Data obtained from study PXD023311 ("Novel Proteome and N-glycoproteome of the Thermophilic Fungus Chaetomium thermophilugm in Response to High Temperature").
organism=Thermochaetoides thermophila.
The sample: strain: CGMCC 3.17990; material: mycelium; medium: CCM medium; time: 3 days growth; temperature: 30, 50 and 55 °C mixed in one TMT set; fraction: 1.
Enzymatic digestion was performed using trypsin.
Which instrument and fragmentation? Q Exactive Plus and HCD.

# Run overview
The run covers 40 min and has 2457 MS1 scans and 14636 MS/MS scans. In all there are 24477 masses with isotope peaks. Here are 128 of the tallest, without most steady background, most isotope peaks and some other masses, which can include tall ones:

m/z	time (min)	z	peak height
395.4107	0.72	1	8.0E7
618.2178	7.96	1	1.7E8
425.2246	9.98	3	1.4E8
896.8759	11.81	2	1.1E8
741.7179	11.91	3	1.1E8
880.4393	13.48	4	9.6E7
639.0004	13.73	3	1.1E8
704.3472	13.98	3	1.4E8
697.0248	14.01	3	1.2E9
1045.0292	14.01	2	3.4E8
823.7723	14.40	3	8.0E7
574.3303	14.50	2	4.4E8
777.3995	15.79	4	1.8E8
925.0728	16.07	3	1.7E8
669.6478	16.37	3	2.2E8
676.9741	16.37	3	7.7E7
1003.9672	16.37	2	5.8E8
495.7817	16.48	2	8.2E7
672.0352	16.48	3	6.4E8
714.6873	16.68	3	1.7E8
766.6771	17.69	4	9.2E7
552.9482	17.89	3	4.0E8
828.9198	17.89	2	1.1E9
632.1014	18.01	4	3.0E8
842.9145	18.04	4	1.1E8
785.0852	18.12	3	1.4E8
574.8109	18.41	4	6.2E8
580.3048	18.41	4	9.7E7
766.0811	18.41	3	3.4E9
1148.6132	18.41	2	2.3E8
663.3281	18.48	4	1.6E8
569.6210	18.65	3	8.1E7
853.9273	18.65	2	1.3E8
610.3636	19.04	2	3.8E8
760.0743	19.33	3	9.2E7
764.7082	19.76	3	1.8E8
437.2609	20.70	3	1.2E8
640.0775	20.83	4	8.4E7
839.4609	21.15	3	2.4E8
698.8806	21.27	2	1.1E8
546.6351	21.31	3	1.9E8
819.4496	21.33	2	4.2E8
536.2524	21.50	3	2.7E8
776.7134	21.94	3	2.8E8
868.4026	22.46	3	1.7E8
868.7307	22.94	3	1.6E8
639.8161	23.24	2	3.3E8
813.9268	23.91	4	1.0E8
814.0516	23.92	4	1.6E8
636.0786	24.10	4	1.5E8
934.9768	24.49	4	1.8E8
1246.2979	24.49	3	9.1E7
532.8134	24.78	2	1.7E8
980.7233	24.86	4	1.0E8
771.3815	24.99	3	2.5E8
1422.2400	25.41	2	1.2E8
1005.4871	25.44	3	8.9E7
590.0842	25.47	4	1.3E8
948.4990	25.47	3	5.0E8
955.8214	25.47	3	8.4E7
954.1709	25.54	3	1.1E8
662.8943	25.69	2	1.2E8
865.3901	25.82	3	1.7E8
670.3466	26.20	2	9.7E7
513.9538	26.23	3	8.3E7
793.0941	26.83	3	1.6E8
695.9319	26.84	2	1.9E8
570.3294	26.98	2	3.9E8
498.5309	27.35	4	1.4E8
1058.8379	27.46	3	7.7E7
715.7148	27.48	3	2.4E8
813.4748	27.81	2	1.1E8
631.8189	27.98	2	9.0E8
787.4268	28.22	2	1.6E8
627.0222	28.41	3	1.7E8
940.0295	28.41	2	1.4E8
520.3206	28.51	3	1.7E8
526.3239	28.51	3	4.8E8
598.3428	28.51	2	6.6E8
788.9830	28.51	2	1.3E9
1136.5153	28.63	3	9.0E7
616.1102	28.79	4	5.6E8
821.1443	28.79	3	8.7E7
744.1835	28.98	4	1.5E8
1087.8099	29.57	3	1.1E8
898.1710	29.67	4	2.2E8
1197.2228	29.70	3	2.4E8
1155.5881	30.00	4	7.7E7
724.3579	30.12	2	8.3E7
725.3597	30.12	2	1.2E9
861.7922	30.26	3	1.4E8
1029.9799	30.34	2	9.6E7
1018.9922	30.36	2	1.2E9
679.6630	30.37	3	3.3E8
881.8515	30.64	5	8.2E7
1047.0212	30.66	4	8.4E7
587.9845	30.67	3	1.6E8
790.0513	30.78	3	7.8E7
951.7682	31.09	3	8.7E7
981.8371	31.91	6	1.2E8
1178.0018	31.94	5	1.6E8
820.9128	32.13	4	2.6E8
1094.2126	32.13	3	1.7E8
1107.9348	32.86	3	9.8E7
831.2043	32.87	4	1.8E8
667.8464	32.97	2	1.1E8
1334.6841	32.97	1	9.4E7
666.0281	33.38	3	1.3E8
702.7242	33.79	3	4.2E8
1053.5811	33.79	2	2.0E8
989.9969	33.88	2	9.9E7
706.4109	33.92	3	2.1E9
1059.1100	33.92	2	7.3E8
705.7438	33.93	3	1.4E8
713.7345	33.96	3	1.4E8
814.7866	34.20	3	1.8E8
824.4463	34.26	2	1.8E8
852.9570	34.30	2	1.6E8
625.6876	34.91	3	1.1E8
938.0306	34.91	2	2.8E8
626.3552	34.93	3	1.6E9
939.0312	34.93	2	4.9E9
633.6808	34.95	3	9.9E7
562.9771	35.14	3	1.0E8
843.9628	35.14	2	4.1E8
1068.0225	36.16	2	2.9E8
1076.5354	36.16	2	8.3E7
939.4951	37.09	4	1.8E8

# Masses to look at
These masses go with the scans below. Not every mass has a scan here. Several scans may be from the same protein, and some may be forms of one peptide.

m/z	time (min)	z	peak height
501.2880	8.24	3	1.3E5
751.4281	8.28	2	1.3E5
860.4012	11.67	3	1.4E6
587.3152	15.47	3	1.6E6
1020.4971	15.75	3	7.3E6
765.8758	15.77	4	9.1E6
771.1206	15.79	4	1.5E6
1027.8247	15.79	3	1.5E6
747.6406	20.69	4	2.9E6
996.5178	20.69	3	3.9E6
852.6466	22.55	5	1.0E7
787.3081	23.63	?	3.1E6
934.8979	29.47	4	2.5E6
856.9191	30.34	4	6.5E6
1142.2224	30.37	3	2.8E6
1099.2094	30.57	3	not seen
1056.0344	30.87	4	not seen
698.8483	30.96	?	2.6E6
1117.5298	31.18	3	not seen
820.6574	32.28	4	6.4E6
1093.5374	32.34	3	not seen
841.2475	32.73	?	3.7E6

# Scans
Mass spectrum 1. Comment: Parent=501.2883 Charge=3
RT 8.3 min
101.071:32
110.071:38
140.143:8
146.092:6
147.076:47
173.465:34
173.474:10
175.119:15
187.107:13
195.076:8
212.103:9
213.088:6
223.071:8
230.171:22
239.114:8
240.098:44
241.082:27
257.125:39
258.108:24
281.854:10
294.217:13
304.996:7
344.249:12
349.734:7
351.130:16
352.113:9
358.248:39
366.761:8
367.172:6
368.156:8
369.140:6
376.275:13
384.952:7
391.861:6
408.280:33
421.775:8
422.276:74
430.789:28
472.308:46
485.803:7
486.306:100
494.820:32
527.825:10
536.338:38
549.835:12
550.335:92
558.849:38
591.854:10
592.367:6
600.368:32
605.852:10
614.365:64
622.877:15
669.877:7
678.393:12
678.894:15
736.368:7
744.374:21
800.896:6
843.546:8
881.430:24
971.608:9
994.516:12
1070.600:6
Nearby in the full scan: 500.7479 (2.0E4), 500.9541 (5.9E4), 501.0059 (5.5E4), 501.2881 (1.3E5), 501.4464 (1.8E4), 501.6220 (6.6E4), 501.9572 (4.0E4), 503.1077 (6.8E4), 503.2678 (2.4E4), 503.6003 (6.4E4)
Identified fragments: [(101.071, "immonium Q"), (147.076, "y1"), (230.171, "whole tag"), (257.125, "y2-H2O"), (258.108, "y2-NH3"), (294.217, "b1++"), (349.734, "b2-NH3++"), (358.248, "b2++"), (422.276, "b3++"), (486.306, "b4++"), (550.335, "b5++"), (605.852, "b6-NH3++"), (614.365, "b6++"), (669.877, "b7-NH3++"), (678.393, "b7++"), (678.894, "b7++ isotope"), (843.546, "b3"), (971.608, "b4")]
Ranking:
1. (+229.16)-K(+229.16)QQQQQQQ	confident
Protein: SANT domain-containing protein (CTHT_0015680, G0S219, Chaetomium thermophilum)

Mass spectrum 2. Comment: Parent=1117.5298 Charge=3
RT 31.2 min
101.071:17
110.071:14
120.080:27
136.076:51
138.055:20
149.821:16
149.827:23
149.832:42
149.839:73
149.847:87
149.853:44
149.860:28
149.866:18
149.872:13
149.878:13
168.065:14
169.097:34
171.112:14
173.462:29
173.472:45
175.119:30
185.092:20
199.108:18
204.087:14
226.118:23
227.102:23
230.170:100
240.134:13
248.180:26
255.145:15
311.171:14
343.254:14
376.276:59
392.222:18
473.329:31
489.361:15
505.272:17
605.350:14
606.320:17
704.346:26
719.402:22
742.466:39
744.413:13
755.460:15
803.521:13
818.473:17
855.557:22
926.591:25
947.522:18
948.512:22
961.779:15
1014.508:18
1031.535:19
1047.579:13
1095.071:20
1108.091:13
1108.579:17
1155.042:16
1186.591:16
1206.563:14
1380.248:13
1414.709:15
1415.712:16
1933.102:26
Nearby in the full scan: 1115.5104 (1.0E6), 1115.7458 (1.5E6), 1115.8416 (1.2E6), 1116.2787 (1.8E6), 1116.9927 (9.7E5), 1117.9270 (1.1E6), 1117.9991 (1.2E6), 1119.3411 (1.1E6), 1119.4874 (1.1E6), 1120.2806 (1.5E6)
Identified fragments: no ion series assigned
Ranking: no peptide assigned

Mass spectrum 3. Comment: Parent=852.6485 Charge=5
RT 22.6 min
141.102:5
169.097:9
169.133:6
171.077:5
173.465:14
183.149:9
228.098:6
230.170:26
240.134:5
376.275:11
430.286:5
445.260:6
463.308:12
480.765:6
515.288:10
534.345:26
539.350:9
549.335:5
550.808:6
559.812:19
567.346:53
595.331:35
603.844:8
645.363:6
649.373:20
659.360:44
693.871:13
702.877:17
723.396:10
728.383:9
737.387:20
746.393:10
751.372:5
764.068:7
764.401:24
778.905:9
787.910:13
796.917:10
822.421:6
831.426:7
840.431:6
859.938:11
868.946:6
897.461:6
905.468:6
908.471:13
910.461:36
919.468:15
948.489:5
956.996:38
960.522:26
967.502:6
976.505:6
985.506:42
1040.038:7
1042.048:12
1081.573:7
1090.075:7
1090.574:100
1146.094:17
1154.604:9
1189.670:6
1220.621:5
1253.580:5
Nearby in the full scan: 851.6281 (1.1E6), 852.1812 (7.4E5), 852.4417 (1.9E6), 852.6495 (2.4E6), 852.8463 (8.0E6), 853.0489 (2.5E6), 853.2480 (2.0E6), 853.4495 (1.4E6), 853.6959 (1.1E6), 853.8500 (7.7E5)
Identified fragments: [(230.170, "whole tag"), (376.275, "y1"), (430.286, "b2"), (445.260, "b6++"), (463.308, "y2"), (480.765, "y7++"), (515.288, "b8-H2O++"), (534.345, "y3"), (539.350, "a3"), (549.335, "b3-H2O"), (550.808, "b9-H2O++"), (559.812, "b9++"), (567.346, "b3"), (595.331, "b10++"), (649.373, "y4"), (659.360, "b11++"), (693.871, "b12-H2O++"), (702.877, "b12++"), (723.396, "y11++"), (737.387, "b13-H2O++"), (746.393, "b13++"), (764.401, "y5"), (787.910, "b14-H2O++"), (796.917, "b14++"), (831.426, "b15-H2O++"), (840.431, "b15++"), (859.938, "y14++"), (868.946, "b16++"), (908.471, "y15++"), (910.461, "b17-H2O++"), (919.468, "b17++"), (948.489, "y16-NH3++"), (956.996, "y16++"), (960.522, "y7"), (967.502, "b18-NH3++"), (976.505, "y17-H2O++"), (985.506, "y17++"), (1040.038, "b19++"), (1042.048, "y18++"), (1081.573, "y19-H2O++"), (1090.574, "y19++"), (1146.094, "y20-NH3++"), (1154.604, "y20++")]
Ranking:
1. (+229.16)-LSHPPQGTAAQSSTSGTIQPLGPPSADRETVPVDDASK(+229.16) at M+1	confident
Protein: Calcium channel YVC1-like C-terminal transmembrane domain-containing protein (CTHT_0036450, G0S7D3, Chaetomium thermophilum)

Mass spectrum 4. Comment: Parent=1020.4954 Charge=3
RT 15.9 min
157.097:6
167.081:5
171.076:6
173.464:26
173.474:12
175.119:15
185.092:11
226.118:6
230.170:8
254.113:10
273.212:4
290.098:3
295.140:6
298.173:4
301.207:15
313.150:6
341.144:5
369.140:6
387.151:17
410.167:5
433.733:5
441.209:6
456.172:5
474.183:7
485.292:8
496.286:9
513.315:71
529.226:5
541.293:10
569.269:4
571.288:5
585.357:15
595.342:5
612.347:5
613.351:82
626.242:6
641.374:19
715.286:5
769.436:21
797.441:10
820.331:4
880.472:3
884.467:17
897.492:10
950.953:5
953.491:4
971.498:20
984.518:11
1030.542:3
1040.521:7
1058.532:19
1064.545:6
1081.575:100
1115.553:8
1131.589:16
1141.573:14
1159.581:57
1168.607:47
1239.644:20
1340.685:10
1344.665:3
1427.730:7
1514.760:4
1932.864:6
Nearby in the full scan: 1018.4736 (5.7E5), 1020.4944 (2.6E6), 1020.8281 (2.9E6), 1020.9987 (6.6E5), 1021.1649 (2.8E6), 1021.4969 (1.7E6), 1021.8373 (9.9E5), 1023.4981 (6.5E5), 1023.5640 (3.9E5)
Identified fragments: [(157.097, "int PS-CO"), (167.081, "int PS-H2O"), (175.119, "y1"), (185.092, "int PS"), (226.118, "int QP"), (230.170, "whole tag"), (273.212, "a1"), (290.098, "int SSD"), (295.140, "int PSQ-H2O"), (301.207, "b1"), (313.150, "int PSQ"), (387.151, "int PSSD"), (441.209, "int PSQQ"), (474.183, "int PSSDS"), (485.292, "b3"), (496.286, "y4-NH3"), (513.315, "y4"), (541.293, "y9++"), (569.269, "int PSQQQ"), (585.357, "a4"), (595.342, "b4-H2O"), (613.351, "b4"), (641.374, "y5"), (769.436, "y6"), (797.441, "b6"), (880.472, "y7-NH3"), (884.467, "b7"), (897.492, "y7"), (950.953, "y18++"), (953.491, "b8-H2O"), (971.498, "b8"), (984.518, "y8"), (1030.542, "a9"), (1040.521, "b9-H2O"), (1058.532, "b9"), (1064.545, "y9-NH3"), (1081.575, "y9"), (1131.589, "a10"), (1141.573, "b10-H2O"), (1159.581, "b10"), (1168.607, "y10"), (1239.644, "y11"), (1340.685, "y12"), (1427.730, "y13"), (1514.760, "y14")]
Ranking:
1. (+229.16)-APSQPSSSSTPSSDSSTASPSQQQPQIR	confident
Protein: Mitochondrial inner membrane protease ATP23 (CTHT_0022430, G0S437, Chaetomium thermophilum)

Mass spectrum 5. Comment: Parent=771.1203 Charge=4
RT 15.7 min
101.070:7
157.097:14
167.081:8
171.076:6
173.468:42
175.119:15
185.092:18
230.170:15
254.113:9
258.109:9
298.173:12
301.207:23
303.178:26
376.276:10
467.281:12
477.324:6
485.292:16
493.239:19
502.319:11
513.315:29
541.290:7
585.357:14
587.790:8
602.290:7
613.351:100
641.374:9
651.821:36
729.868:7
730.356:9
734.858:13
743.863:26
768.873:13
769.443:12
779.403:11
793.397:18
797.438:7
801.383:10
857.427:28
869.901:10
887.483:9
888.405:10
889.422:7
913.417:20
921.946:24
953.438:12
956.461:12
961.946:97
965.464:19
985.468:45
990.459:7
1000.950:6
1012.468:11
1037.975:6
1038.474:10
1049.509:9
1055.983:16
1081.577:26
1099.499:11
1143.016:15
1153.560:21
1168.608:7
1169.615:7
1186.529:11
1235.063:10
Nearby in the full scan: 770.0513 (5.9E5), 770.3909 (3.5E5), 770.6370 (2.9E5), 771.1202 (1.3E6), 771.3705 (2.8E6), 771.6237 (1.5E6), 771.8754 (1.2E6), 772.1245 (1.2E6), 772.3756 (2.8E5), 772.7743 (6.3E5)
Compared with scan 4, the neutral mass is about 21.99 Da heavier. Recurring here: that scan's b4, b6, y1, y4, y5, y9, y9++ and y10. Moved by the same mass, divided by the ion's charge: that scan's y18++ to 961.946.
Identified fragments: [(101.070, "immonium Q"), (157.097, "int PS-CO"), (167.081, "int PS-H2O"), (175.119, "y1"), (185.092, "int PS"), (230.170, "whole tag"), (301.207, "b1"), (467.281, "b3-H2O"), (485.292, "b3"), (513.315, "y4"), (541.290, "y9++"), (585.357, "a4"), (613.351, "b4"), (641.374, "y5"), (769.443, "a6"), (797.438, "b6"), (869.901, "y16++"), (913.417, "y17++"), (953.438, "y18-NH3++"), (961.946, "y18++"), (1012.468, "y19++"), (1055.983, "y20++"), (1081.577, "y9"), (1099.499, "y21++"), (1143.016, "y22++"), (1168.608, "y10"), (1169.615, "y10 isotope"), (1186.529, "y23++"), (1235.063, "y24++")]
Ranking:
1. (+229.16)-APSQPSSSSTPSSDSSTASPSQQQPQIR and a sodium ion in place of a proton (+21.982 Da), position not fixed by the fragments	probable
Protein: Mitochondrial inner membrane protease ATP23 (CTHT_0022430, G0S437, Chaetomium thermophilum)

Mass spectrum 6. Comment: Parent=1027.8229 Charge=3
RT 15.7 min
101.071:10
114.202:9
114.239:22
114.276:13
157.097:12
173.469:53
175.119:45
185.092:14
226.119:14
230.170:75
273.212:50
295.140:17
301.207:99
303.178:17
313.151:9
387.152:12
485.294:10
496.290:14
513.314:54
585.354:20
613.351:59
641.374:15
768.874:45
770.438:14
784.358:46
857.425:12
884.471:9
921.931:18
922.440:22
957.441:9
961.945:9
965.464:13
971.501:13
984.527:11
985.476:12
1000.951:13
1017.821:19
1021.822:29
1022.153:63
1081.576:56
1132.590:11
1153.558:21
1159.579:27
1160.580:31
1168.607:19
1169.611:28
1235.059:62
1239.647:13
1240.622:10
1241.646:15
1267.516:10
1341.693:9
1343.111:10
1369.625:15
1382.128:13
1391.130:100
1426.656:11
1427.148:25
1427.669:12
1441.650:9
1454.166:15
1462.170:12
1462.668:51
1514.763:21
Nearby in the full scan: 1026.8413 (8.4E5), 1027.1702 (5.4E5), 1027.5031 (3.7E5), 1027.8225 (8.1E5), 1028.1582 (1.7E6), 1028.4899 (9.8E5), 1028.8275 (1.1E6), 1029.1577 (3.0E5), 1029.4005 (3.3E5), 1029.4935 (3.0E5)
The same neutral mass as scan 5, in a different charge state and at about the same time. Recurring here: that scan's b4, y1, y4, y5, y9, y10, y18++ and y24++.
Identified fragments: [(101.071, "immonium Q"), (157.097, "int PS-CO"), (175.119, "y1"), (185.092, "int PS"), (226.119, "int QP"), (230.170, "whole tag"), (273.212, "a1"), (295.140, "int PSQ-H2O"), (301.207, "b1"), (313.151, "int PSQ"), (485.294, "b3"), (496.290, "y4-NH3"), (513.314, "y4"), (585.354, "a4"), (613.351, "b4"), (641.374, "y5"), (884.471, "b7"), (961.945, "y18++"), (971.501, "b8"), (984.527, "y8"), (1021.822, "precursor-H2O+++"), (1022.153, "precursor-NH3+++"), (1081.576, "y9"), (1159.579, "b10"), (1160.580, "b10 isotope"), (1168.607, "y10"), (1235.059, "y24++"), (1239.647, "y11"), (1382.128, "y27-H2O++"), (1391.130, "y27++"), (1514.763, "y14")]
Ranking:
1. (+229.16)-APSQPSSSSTPSSDSSTASPSQQQPQIR and a sodium ion in place of a proton (+21.982 Da), position not fixed by the fragments	probable
Protein: Mitochondrial inner membrane protease ATP23 (CTHT_0022430, G0S437, Chaetomium thermophilum)

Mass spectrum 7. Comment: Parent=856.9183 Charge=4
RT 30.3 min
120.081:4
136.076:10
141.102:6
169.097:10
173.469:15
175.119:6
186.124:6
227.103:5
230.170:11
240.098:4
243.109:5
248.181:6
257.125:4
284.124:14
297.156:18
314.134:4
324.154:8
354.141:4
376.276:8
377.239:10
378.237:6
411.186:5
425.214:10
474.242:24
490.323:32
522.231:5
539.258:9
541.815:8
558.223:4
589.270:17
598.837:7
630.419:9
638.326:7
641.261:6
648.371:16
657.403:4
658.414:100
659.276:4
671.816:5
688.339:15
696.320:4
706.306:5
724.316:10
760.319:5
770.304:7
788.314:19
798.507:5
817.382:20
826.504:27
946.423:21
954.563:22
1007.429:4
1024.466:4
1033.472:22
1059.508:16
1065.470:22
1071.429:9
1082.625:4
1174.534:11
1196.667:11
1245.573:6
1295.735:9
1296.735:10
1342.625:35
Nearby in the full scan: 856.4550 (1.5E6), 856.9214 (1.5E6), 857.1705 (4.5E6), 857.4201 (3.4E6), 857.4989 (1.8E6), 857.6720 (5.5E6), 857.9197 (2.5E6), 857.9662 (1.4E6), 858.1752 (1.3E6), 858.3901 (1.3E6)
Identified fragments: [(120.081, "immonium F"), (141.102, "int PA-CO"), (169.097, "int PA"), (175.119, "y1"), (227.103, "int PE"), (230.170, "whole tag"), (243.109, "int QN"), (257.125, "int QQ"), (284.124, "int PAD"), (297.156, "int PAQ"), (314.134, "int PES"), (324.154, "int PPE"), (377.239, "b1"), (411.186, "int PPES"), (425.214, "int PAQQ"), (474.242, "y4"), (490.323, "b2"), (539.258, "int PAQQN"), (558.223, "int PPESM(+15.99)"), (589.270, "y5"), (630.419, "a4"), (638.326, "int PAQQNV"), (658.414, "b4"), (659.276, "int PPESM(+15.99)T"), (671.816, "y12++"), (688.339, "y6"), (798.507, "a6"), (817.382, "y7"), (826.504, "b6"), (946.423, "y8"), (954.563, "b7"), (1033.472, "y19-CH4SO++"), (1059.508, "y9"), (1065.470, "y19++"), (1082.625, "b8"), (1174.534, "y10"), (1196.667, "b9"), (1245.573, "y11"), (1295.735, "b10"), (1296.735, "b10 isotope"), (1342.625, "y12")]
Ranking:
1. (+229.16)-FLPAPAQQNVPPESM(+15.99)TEPADLEEVDNANR	confident
Protein: Mitochondrial protein import protein mas5-like protein (CTHT_0067190, G0SGQ5, Chaetomium thermophilum)

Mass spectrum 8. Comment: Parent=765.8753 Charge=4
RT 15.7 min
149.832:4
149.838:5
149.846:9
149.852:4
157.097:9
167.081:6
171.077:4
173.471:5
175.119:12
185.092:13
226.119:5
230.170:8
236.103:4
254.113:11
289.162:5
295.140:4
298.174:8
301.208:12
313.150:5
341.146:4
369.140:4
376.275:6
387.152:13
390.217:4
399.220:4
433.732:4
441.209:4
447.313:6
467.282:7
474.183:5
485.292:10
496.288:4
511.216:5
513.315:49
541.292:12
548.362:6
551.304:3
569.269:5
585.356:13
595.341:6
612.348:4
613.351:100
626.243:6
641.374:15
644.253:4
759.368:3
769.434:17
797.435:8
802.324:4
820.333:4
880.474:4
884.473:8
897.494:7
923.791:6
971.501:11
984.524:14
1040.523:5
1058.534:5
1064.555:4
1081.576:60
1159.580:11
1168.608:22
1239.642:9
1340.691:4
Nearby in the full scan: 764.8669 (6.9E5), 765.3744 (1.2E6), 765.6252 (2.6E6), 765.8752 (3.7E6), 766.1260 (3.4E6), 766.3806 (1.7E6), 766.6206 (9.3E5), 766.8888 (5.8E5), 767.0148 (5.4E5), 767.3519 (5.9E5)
Identified fragments: [(157.097, "int PS-CO"), (167.081, "int PS-H2O"), (175.119, "y1"), (185.092, "int PS"), (226.119, "int QP"), (230.170, "whole tag"), (295.140, "int PSQ-H2O"), (301.208, "b1"), (313.150, "int PSQ"), (387.152, "int PSSD"), (441.209, "int PSQQ"), (467.282, "b3-H2O"), (474.183, "int PSSDS"), (485.292, "b3"), (496.288, "y4-NH3"), (513.315, "y4"), (541.292, "y9++"), (569.269, "int PSQQQ"), (585.356, "a4"), (595.341, "b4-H2O"), (613.351, "b4"), (641.374, "y5"), (769.434, "y6"), (797.435, "b6"), (884.473, "b7"), (897.494, "y7"), (971.501, "b8"), (984.524, "y8"), (1040.523, "b9-H2O"), (1058.534, "b9"), (1064.555, "y9-NH3"), (1081.576, "y9"), (1159.580, "b10"), (1168.608, "y10"), (1239.642, "y11"), (1340.691, "y12")]
Ranking:
1. (+229.16)-APSQPSSSSTPSSDSSTASPSQQQPQIR at M+1	confident
Protein: Mitochondrial inner membrane protease ATP23 (CTHT_0022430, G0S437, Chaetomium thermophilum)

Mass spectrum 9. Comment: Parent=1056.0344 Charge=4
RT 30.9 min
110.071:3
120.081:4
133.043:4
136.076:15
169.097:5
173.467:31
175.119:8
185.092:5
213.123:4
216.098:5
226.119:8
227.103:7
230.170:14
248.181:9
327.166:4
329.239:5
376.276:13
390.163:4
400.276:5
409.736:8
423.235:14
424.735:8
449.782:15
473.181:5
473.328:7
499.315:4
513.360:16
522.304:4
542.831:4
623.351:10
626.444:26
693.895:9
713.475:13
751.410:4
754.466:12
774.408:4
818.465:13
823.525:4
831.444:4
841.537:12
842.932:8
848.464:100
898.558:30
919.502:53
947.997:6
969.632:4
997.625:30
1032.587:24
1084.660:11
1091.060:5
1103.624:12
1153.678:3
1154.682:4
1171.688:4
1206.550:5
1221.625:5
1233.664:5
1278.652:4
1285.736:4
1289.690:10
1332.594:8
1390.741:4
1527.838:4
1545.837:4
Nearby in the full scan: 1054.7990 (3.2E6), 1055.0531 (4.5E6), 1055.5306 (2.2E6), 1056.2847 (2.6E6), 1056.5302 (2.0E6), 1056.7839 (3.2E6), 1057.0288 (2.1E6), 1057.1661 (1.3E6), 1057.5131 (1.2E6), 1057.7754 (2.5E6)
Identified fragments: [(120.081, "immonium F"), (136.076, "immonium Y"), (230.170, "whole tag"), (376.276, "y1"), (409.736, "y5++"), (754.466, "y5-CH4SO"), (818.465, "y5"), (842.932, "b15++"), (947.997, "b17++"), (1091.060, "b20++"), (1278.652, "b23++")]
Ranking:
1. (+229.16)-GDGTGEGSSINRPINPITGQFLDEESYPEIPPM(+15.99)TK(+229.16)	possible
Protein: Guanine nucleotide exchange factor synembryn-like protein (CTHT_0058870, G0SCZ0, Chaetomium thermophilum), if the peptide is right

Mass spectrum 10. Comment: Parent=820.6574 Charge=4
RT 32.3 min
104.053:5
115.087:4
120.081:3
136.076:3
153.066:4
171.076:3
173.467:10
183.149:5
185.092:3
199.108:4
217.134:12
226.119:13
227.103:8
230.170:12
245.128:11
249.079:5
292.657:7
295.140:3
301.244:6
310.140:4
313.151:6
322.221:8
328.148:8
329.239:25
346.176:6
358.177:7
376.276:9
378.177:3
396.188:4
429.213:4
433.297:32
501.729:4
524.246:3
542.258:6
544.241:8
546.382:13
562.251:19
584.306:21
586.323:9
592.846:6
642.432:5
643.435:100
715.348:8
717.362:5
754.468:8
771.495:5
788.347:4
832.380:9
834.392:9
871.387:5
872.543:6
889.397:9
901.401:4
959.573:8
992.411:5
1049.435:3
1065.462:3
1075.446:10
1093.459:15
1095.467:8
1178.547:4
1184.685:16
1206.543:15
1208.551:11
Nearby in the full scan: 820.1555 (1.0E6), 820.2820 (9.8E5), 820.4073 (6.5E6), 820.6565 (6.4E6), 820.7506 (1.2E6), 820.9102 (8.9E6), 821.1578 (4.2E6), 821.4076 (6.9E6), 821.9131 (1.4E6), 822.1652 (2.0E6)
Identified fragments: [(104.053, "immonium M"), (120.081, "immonium F"), (199.108, "int TP"), (217.134, "int PF-CO"), (226.119, "int PQ"), (227.103, "int PE"), (230.170, "whole tag"), (245.128, "int PF"), (295.140, "int PQS-H2O"), (301.244, "a1"), (310.140, "int PET-H2O"), (313.151, "int PQS"), (322.221, "y4++"), (328.148, "int PET"), (329.239, "b1"), (346.176, "int PFT"), (376.276, "y1"), (433.297, "y2"), (542.258, "int PQSTQ"), (546.382, "y3"), (562.251, "int PFTTD"), (586.323, "b3"), (592.846, "y9++"), (643.435, "y4"), (717.362, "b4"), (754.468, "y5-NH3"), (771.495, "y5"), (872.543, "y6"), (959.573, "y7"), (992.411, "b6"), (1093.459, "b7"), (1184.685, "y9"), (1206.543, "b8")]
Ranking:
1. (+229.16)-VPC(+57.02)MN(+0.98)C(+57.02)TLPFTTDPETPQSTQPLGK(+229.16) at M+1	probable
Protein: Carboxypeptidase (CTHT_0061740, G0SFE3, Chaetomium thermophilum)

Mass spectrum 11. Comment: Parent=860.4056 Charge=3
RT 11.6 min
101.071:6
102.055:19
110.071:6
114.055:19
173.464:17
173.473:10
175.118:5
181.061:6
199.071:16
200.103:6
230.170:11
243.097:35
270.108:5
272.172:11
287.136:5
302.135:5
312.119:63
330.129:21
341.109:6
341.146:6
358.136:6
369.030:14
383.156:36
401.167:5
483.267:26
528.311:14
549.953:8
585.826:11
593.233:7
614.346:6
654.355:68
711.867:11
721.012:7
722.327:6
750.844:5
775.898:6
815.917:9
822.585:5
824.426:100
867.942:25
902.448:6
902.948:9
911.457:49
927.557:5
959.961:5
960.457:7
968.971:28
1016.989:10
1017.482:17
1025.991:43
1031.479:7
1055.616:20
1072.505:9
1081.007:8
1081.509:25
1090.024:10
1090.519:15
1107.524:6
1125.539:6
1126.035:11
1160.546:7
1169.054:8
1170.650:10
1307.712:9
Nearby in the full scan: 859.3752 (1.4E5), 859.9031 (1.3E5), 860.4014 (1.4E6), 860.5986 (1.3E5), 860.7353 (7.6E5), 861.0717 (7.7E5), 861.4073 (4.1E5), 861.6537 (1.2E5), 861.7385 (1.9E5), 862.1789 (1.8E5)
Identified fragments: [(101.071, "immonium Q"), (102.055, "immonium E"), (110.071, "immonium H"), (114.055, "b1"), (175.118, "y1"), (200.103, "int AQ"), (230.170, "whole tag"), (243.097, "b2"), (272.172, "y2"), (287.136, "int SAQ"), (302.135, "a3"), (312.119, "b3-H2O"), (330.129, "b3"), (341.146, "int PQD"), (358.136, "int QND"), (383.156, "b4-H2O"), (401.167, "b4"), (483.267, "y4"), (528.311, "y7++"), (585.826, "y8++"), (593.233, "int PQDHD"), (654.355, "y9++"), (711.867, "y10++"), (775.898, "y11++"), (815.917, "y12-NH3++"), (824.426, "y12++"), (867.942, "y13++"), (902.448, "y14-H2O++"), (902.948, "y14-NH3++"), (911.457, "y14++"), (927.557, "y6"), (959.961, "y15-H2O++"), (960.457, "y15-NH3++"), (968.971, "y15++"), (1016.989, "y16-H2O++"), (1017.482, "y16-NH3++"), (1025.991, "y16++"), (1055.616, "y7"), (1081.007, "y17-H2O++"), (1081.509, "y17-NH3++"), (1090.024, "y17++"), (1090.519, "y17++ isotope"), (1125.539, "y18++"), (1126.035, "y18++ isotope"), (1160.546, "y19-NH3++"), (1169.054, "y19++"), (1170.650, "y8"), (1307.712, "y9")]
Ranking:
1. (+42.01)-AESAQNDSSPQDHDQSK(+229.16)PNPR	confident
Protein: Uncharacterized protein (CTHT_0027360, G0S742, Chaetomium thermophilum)

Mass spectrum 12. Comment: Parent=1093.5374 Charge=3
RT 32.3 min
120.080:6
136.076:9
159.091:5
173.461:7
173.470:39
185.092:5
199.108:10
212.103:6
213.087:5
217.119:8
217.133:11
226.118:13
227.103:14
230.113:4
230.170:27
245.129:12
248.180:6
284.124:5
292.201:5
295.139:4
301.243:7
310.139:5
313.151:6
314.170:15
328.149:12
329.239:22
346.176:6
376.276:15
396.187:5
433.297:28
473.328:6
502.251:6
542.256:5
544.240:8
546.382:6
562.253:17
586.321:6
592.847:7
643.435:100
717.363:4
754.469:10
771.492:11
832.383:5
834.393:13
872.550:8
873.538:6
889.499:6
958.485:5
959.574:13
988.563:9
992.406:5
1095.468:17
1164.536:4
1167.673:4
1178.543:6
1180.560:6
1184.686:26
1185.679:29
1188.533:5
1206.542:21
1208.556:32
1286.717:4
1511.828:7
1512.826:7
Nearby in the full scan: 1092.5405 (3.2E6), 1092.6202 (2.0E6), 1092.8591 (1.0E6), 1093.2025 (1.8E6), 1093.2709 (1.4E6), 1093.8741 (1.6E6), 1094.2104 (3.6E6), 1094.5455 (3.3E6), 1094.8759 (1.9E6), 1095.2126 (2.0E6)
Identified fragments: [(120.080, "immonium F"), (185.092, "int DP-CO"), (199.108, "int TP"), (212.103, "int TQ-H2O"), (213.087, "int DP"), (217.133, "int PF-CO"), (226.118, "int PQ"), (227.103, "int PE"), (230.113, "int TQ"), (230.170, "whole tag"), (245.129, "int PF"), (295.139, "int PQS-H2O"), (301.243, "a1"), (310.139, "int PET-H2O"), (313.151, "int PQS"), (328.149, "int PET"), (329.239, "b1"), (346.176, "int PFT"), (376.276, "y1"), (433.297, "y2"), (542.256, "int PQSTQ"), (546.382, "y3"), (562.253, "int PFTTD"), (586.321, "b3"), (592.847, "y9++"), (643.435, "y4"), (717.363, "b4"), (754.469, "y5-NH3"), (771.492, "y5"), (832.383, "b5"), (959.574, "y7"), (1184.686, "y9"), (1188.533, "b8-H2O"), (1206.542, "b8"), (1511.828, "y12"), (1512.826, "y12 isotope")]
Ranking:
1. (+229.16)-VPC(+57.02)MN(+0.98)C(+57.02)TLPFTTDPETPQSTQPLGK(+229.16)	confident
Protein: Carboxypeptidase (CTHT_0061740, G0SFE3, Chaetomium thermophilum)

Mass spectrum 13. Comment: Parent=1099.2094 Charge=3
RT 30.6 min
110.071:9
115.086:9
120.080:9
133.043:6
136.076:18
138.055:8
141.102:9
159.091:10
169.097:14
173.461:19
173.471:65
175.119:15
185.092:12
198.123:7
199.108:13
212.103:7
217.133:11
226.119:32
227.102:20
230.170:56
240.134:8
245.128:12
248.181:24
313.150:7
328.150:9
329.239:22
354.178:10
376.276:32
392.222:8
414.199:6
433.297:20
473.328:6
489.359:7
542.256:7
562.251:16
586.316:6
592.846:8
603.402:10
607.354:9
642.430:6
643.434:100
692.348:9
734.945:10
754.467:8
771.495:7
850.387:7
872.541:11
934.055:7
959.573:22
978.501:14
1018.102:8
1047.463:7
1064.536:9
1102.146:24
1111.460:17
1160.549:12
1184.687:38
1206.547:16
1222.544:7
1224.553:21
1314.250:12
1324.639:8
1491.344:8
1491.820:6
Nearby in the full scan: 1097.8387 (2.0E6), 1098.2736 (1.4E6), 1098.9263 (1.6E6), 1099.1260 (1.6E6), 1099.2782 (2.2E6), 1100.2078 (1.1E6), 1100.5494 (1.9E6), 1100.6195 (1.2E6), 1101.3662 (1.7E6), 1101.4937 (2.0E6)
Identified fragments: [(120.080, "immonium F"), (133.043, "immonium C(cam)"), (230.170, "whole tag"), (313.150, "int PQS"), (328.150, "int PET"), (329.239, "b1"), (376.276, "y1"), (414.199, "int TPQS"), (433.297, "y2"), (542.256, "int PQSTQ"), (562.251, "int PFTTD"), (586.316, "b3"), (592.846, "y9++"), (643.434, "y4"), (754.467, "y5-NH3"), (771.495, "y5"), (872.541, "y6"), (959.573, "y7"), (1184.687, "y9"), (1222.544, "b8")]
Ranking:
1. (+229.16)-VPC(+57.02)M(+15.99)N(+0.98)C(+57.02)TLPFTTDPETPQSTQPLGK(+229.16) at M+1	probable
Protein: Carboxypeptidase (CTHT_0061740, G0SFE3, Chaetomium thermophilum)

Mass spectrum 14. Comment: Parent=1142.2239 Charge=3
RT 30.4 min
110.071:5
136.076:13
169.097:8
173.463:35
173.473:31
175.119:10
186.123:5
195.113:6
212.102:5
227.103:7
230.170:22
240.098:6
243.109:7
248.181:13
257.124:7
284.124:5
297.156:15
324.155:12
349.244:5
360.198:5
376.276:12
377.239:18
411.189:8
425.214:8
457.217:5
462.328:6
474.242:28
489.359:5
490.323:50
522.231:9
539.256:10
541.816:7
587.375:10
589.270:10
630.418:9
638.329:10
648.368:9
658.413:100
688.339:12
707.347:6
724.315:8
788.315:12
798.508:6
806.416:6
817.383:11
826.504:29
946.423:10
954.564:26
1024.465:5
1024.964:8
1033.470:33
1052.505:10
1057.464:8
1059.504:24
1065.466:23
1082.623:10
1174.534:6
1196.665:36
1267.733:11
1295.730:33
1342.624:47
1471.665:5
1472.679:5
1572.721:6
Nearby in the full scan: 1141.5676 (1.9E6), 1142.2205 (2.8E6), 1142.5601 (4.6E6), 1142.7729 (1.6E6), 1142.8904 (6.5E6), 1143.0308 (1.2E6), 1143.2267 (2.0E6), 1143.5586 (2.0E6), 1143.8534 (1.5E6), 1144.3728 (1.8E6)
Same neutral mass as scan 7, in a different charge state and at about the same time. Recurring here: that scan's y5, y6, y7, y8, y9, y10, y12 and y19++.
Identified fragments: [(169.097, "int PA"), (175.119, "y1"), (195.113, "int PP"), (227.103, "int PE"), (230.170, "whole tag"), (243.109, "int QN"), (257.124, "int QQ"), (284.124, "int PAD"), (297.156, "int PAQ"), (324.155, "int PPE"), (349.244, "a1"), (360.198, "y3"), (377.239, "b1"), (411.189, "int PPES"), (425.214, "int PAQQ"), (457.217, "y4-NH3"), (462.328, "a2"), (474.242, "y4"), (490.323, "b2"), (539.256, "int PAQQN"), (587.375, "b3"), (589.270, "y5"), (630.418, "a4"), (638.329, "int PAQQNV"), (658.413, "b4"), (688.339, "y6"), (798.508, "a6"), (817.383, "y7"), (826.504, "b6"), (946.423, "y8"), (954.564, "b7"), (1033.470, "y19-CH4SO++"), (1059.504, "y9"), (1065.466, "y19++"), (1082.623, "b8"), (1174.534, "y10"), (1196.665, "b9"), (1267.733, "a10"), (1295.730, "b10"), (1342.624, "y12"), (1471.665, "y13"), (1472.679, "y13 isotope"), (1572.721, "y14")]
Ranking:
1. (+229.16)-FLPAPAQQNVPPESM(+15.99)TEPADLEEVDNANR	confident
Protein: Mitochondrial protein import protein mas5-like protein (CTHT_0067190, G0SGQ5, Chaetomium thermophilum)

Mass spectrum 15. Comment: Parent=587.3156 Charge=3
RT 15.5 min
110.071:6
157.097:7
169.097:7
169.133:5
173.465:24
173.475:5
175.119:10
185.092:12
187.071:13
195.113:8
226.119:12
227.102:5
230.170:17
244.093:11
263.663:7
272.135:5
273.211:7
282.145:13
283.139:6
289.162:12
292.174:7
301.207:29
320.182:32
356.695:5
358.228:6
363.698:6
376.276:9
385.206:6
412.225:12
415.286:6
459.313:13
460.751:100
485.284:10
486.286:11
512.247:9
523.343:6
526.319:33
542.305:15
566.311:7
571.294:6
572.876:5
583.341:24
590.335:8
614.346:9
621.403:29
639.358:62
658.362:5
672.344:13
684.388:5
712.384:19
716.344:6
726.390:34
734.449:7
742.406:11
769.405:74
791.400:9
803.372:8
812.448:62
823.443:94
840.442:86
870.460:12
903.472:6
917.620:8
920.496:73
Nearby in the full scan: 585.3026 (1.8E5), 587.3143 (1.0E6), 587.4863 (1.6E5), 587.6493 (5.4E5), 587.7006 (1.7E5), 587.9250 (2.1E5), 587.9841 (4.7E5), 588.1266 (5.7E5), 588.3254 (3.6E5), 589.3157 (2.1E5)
Identified fragments: [(157.097, "int PS-CO"), (169.097, "int AP"), (175.119, "y1"), (185.092, "int PS"), (187.071, "int GE"), (195.113, "int PP"), (226.119, "int PQ"), (230.170, "whole tag"), (244.093, "int GEG"), (272.135, "y2-NH3"), (273.211, "a1"), (282.145, "int PPS"), (283.139, "int PQG"), (289.162, "y2"), (301.207, "b1"), (320.182, "y6++"), (363.698, "y7++"), (412.225, "y8++"), (460.751, "y9++"), (485.284, "y4"), (526.319, "b3"), (542.305, "y5"), (566.311, "b4-NH3"), (583.341, "b4"), (639.358, "y6"), (684.388, "a5"), (712.384, "b5"), (726.390, "y7"), (769.405, "b6"), (812.448, "a7"), (823.443, "y8"), (840.442, "b7"), (903.472, "y9-NH3"), (920.496, "y9")]
Ranking:
1. (+229.16)-APQGEGAPPSPGPVNR	confident
Protein: Calcium channel YVC1-like C-terminal transmembrane domain-containing protein (CTHT_0036450, G0S7D3, Chaetomium thermophilum)

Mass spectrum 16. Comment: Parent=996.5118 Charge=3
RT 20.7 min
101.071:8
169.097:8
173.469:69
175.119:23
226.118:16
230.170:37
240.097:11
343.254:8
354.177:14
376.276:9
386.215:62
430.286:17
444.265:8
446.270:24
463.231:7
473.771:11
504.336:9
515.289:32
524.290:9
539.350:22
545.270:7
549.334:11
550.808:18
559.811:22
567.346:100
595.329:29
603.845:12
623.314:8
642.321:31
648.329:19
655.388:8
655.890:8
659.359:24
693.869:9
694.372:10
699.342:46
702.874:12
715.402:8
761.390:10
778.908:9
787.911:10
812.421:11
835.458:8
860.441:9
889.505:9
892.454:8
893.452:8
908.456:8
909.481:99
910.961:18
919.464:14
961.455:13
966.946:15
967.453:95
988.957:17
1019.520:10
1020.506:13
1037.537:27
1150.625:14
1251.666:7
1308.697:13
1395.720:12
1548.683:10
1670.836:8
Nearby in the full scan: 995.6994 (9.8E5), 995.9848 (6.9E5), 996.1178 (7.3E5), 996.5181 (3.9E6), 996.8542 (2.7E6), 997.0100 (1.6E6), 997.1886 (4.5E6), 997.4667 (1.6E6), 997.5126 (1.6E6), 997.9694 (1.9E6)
Identified fragments: [(101.071, "immonium Q"), (175.119, "y1"), (226.118, "int PQ"), (230.170, "whole tag"), (343.254, "b1"), (430.286, "b2"), (473.771, "b7++"), (515.289, "b8-H2O++"), (524.290, "b8++"), (539.350, "a3"), (545.270, "y5"), (549.334, "b3-H2O"), (550.808, "b9-H2O++"), (559.811, "b9++"), (567.346, "b3"), (595.329, "b10++"), (642.321, "y6"), (659.359, "b11++"), (693.869, "b12-H2O++"), (694.372, "b12-H2O++ isotope"), (699.342, "y7"), (702.874, "b12++"), (787.911, "b14-H2O++"), (812.421, "y8"), (889.505, "b6"), (892.454, "y9-NH3"), (893.452, "y9-NH3 isotope"), (909.481, "y9"), (910.961, "b17-NH3++"), (919.464, "b17++"), (1019.520, "y10-H2O"), (1020.506, "y10-NH3"), (1037.537, "y10"), (1150.625, "y11"), (1251.666, "y12"), (1308.697, "y13"), (1395.720, "y14"), (1670.836, "y17")]
Ranking:
1. (+229.16)-LSHPPQGTAAQSSTSGTIQPLGPPSADR	probable
Protein: Calcium channel YVC1-like C-terminal transmembrane domain-containing protein (CTHT_0036450, G0S7D3, Chaetomium thermophilum)

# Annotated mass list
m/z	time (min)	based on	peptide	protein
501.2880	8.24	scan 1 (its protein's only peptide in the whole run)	(+229.16)-K(+229.16)QQQQQQQ	SANT domain-containing protein (G0S219) (rests on one peptide)
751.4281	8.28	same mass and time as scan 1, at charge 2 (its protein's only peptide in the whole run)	(+229.16)-K(+229.16)QQQQQQQ	SANT domain-containing protein (G0S219) (rests on one peptide)
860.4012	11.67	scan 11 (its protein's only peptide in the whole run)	(+42.01)-AESAQNDSSPQDHDQSK(+229.16)PNPR	Uncharacterized protein (G0S742) (rests on one peptide)
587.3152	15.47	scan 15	(+229.16)-APQGEGAPPSPGPVNR	Calcium channel YVC1-like C-terminal transmembrane domain-containing protein (G0S7D3)
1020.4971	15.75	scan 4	(+229.16)-APSQPSSSSTPSSDSSTASPSQQQPQIR	Mitochondrial inner membrane protease ATP23 (G0S437)
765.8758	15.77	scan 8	(+229.16)-APSQPSSSSTPSSDSSTASPSQQQPQIR at M+1	Mitochondrial inner membrane protease ATP23 (G0S437)
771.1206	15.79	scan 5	(+229.16)-APSQPSSSSTPSSDSSTASPSQQQPQIR plus a sodium ion in place of a proton (+21.982 Da), site not determined	Mitochondrial inner membrane protease ATP23 (G0S437)
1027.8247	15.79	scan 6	(+229.16)-APSQPSSSSTPSSDSSTASPSQQQPQIR plus a sodium ion in place of a proton (+21.982 Da), site not determined	Mitochondrial inner membrane protease ATP23 (G0S437)
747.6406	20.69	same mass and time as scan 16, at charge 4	(+229.16)-LSHPPQGTAAQSSTSGTIQPLGPPSADR	Calcium channel YVC1-like C-terminal transmembrane domain-containing protein (G0S7D3)
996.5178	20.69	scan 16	(+229.16)-LSHPPQGTAAQSSTSGTIQPLGPPSADR	Calcium channel YVC1-like C-terminal transmembrane domain-containing protein (G0S7D3)
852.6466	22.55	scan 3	(+229.16)-LSHPPQGTAAQSSTSGTIQPLGPPSADRETVPVDDASK(+229.16) at M+1	Calcium channel YVC1-like C-terminal transmembrane domain-containing protein (G0S7D3)
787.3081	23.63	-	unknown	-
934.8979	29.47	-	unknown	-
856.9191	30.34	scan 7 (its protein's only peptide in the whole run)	(+229.16)-FLPAPAQQNVPPESM(+15.99)TEPADLEEVDNANR	Mitochondrial protein import protein mas5-like protein (G0SGQ5) (rests on one peptide)
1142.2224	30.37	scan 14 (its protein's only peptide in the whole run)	(+229.16)-FLPAPAQQNVPPESM(+15.99)TEPADLEEVDNANR	Mitochondrial protein import protein mas5-like protein (G0SGQ5) (rests on one peptide)
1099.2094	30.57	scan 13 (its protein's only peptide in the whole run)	(+229.16)-VPC(+57.02)M(+15.99)N(+0.98)C(+57.02)TLPFTTDPETPQSTQPLGK(+229.16) at M+1	Carboxypeptidase (G0SFE3) (rests on one peptide)
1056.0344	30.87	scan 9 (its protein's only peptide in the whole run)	(+229.16)-GDGTGEGSSINRPINPITGQFLDEESYPEIPPM(+15.99)TK(+229.16) (uncertain)	Guanine nucleotide exchange factor synembryn-like protein (G0SCZ0), if the peptide is right (rests on one peptide)
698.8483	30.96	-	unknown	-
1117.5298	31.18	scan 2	unknown	-
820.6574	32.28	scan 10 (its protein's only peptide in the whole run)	(+229.16)-VPC(+57.02)MN(+0.98)C(+57.02)TLPFTTDPETPQSTQPLGK(+229.16) at M+1	Carboxypeptidase (G0SFE3) (rests on one peptide)
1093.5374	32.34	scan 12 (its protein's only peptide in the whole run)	(+229.16)-VPC(+57.02)MN(+0.98)C(+57.02)TLPFTTDPETPQSTQPLGK(+229.16)	Carboxypeptidase (G0SFE3) (rests on one peptide)
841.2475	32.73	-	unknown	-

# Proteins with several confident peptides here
- Scans 3, 15 and 16: 3 peptides of Calcium channel YVC1-like C-terminal transmembrane domain-containing protein (CTHT_0036450, G0S7D3, Chaetomium thermophilum). These scans cover residues 9-24 and 620-657 of its 721 residues.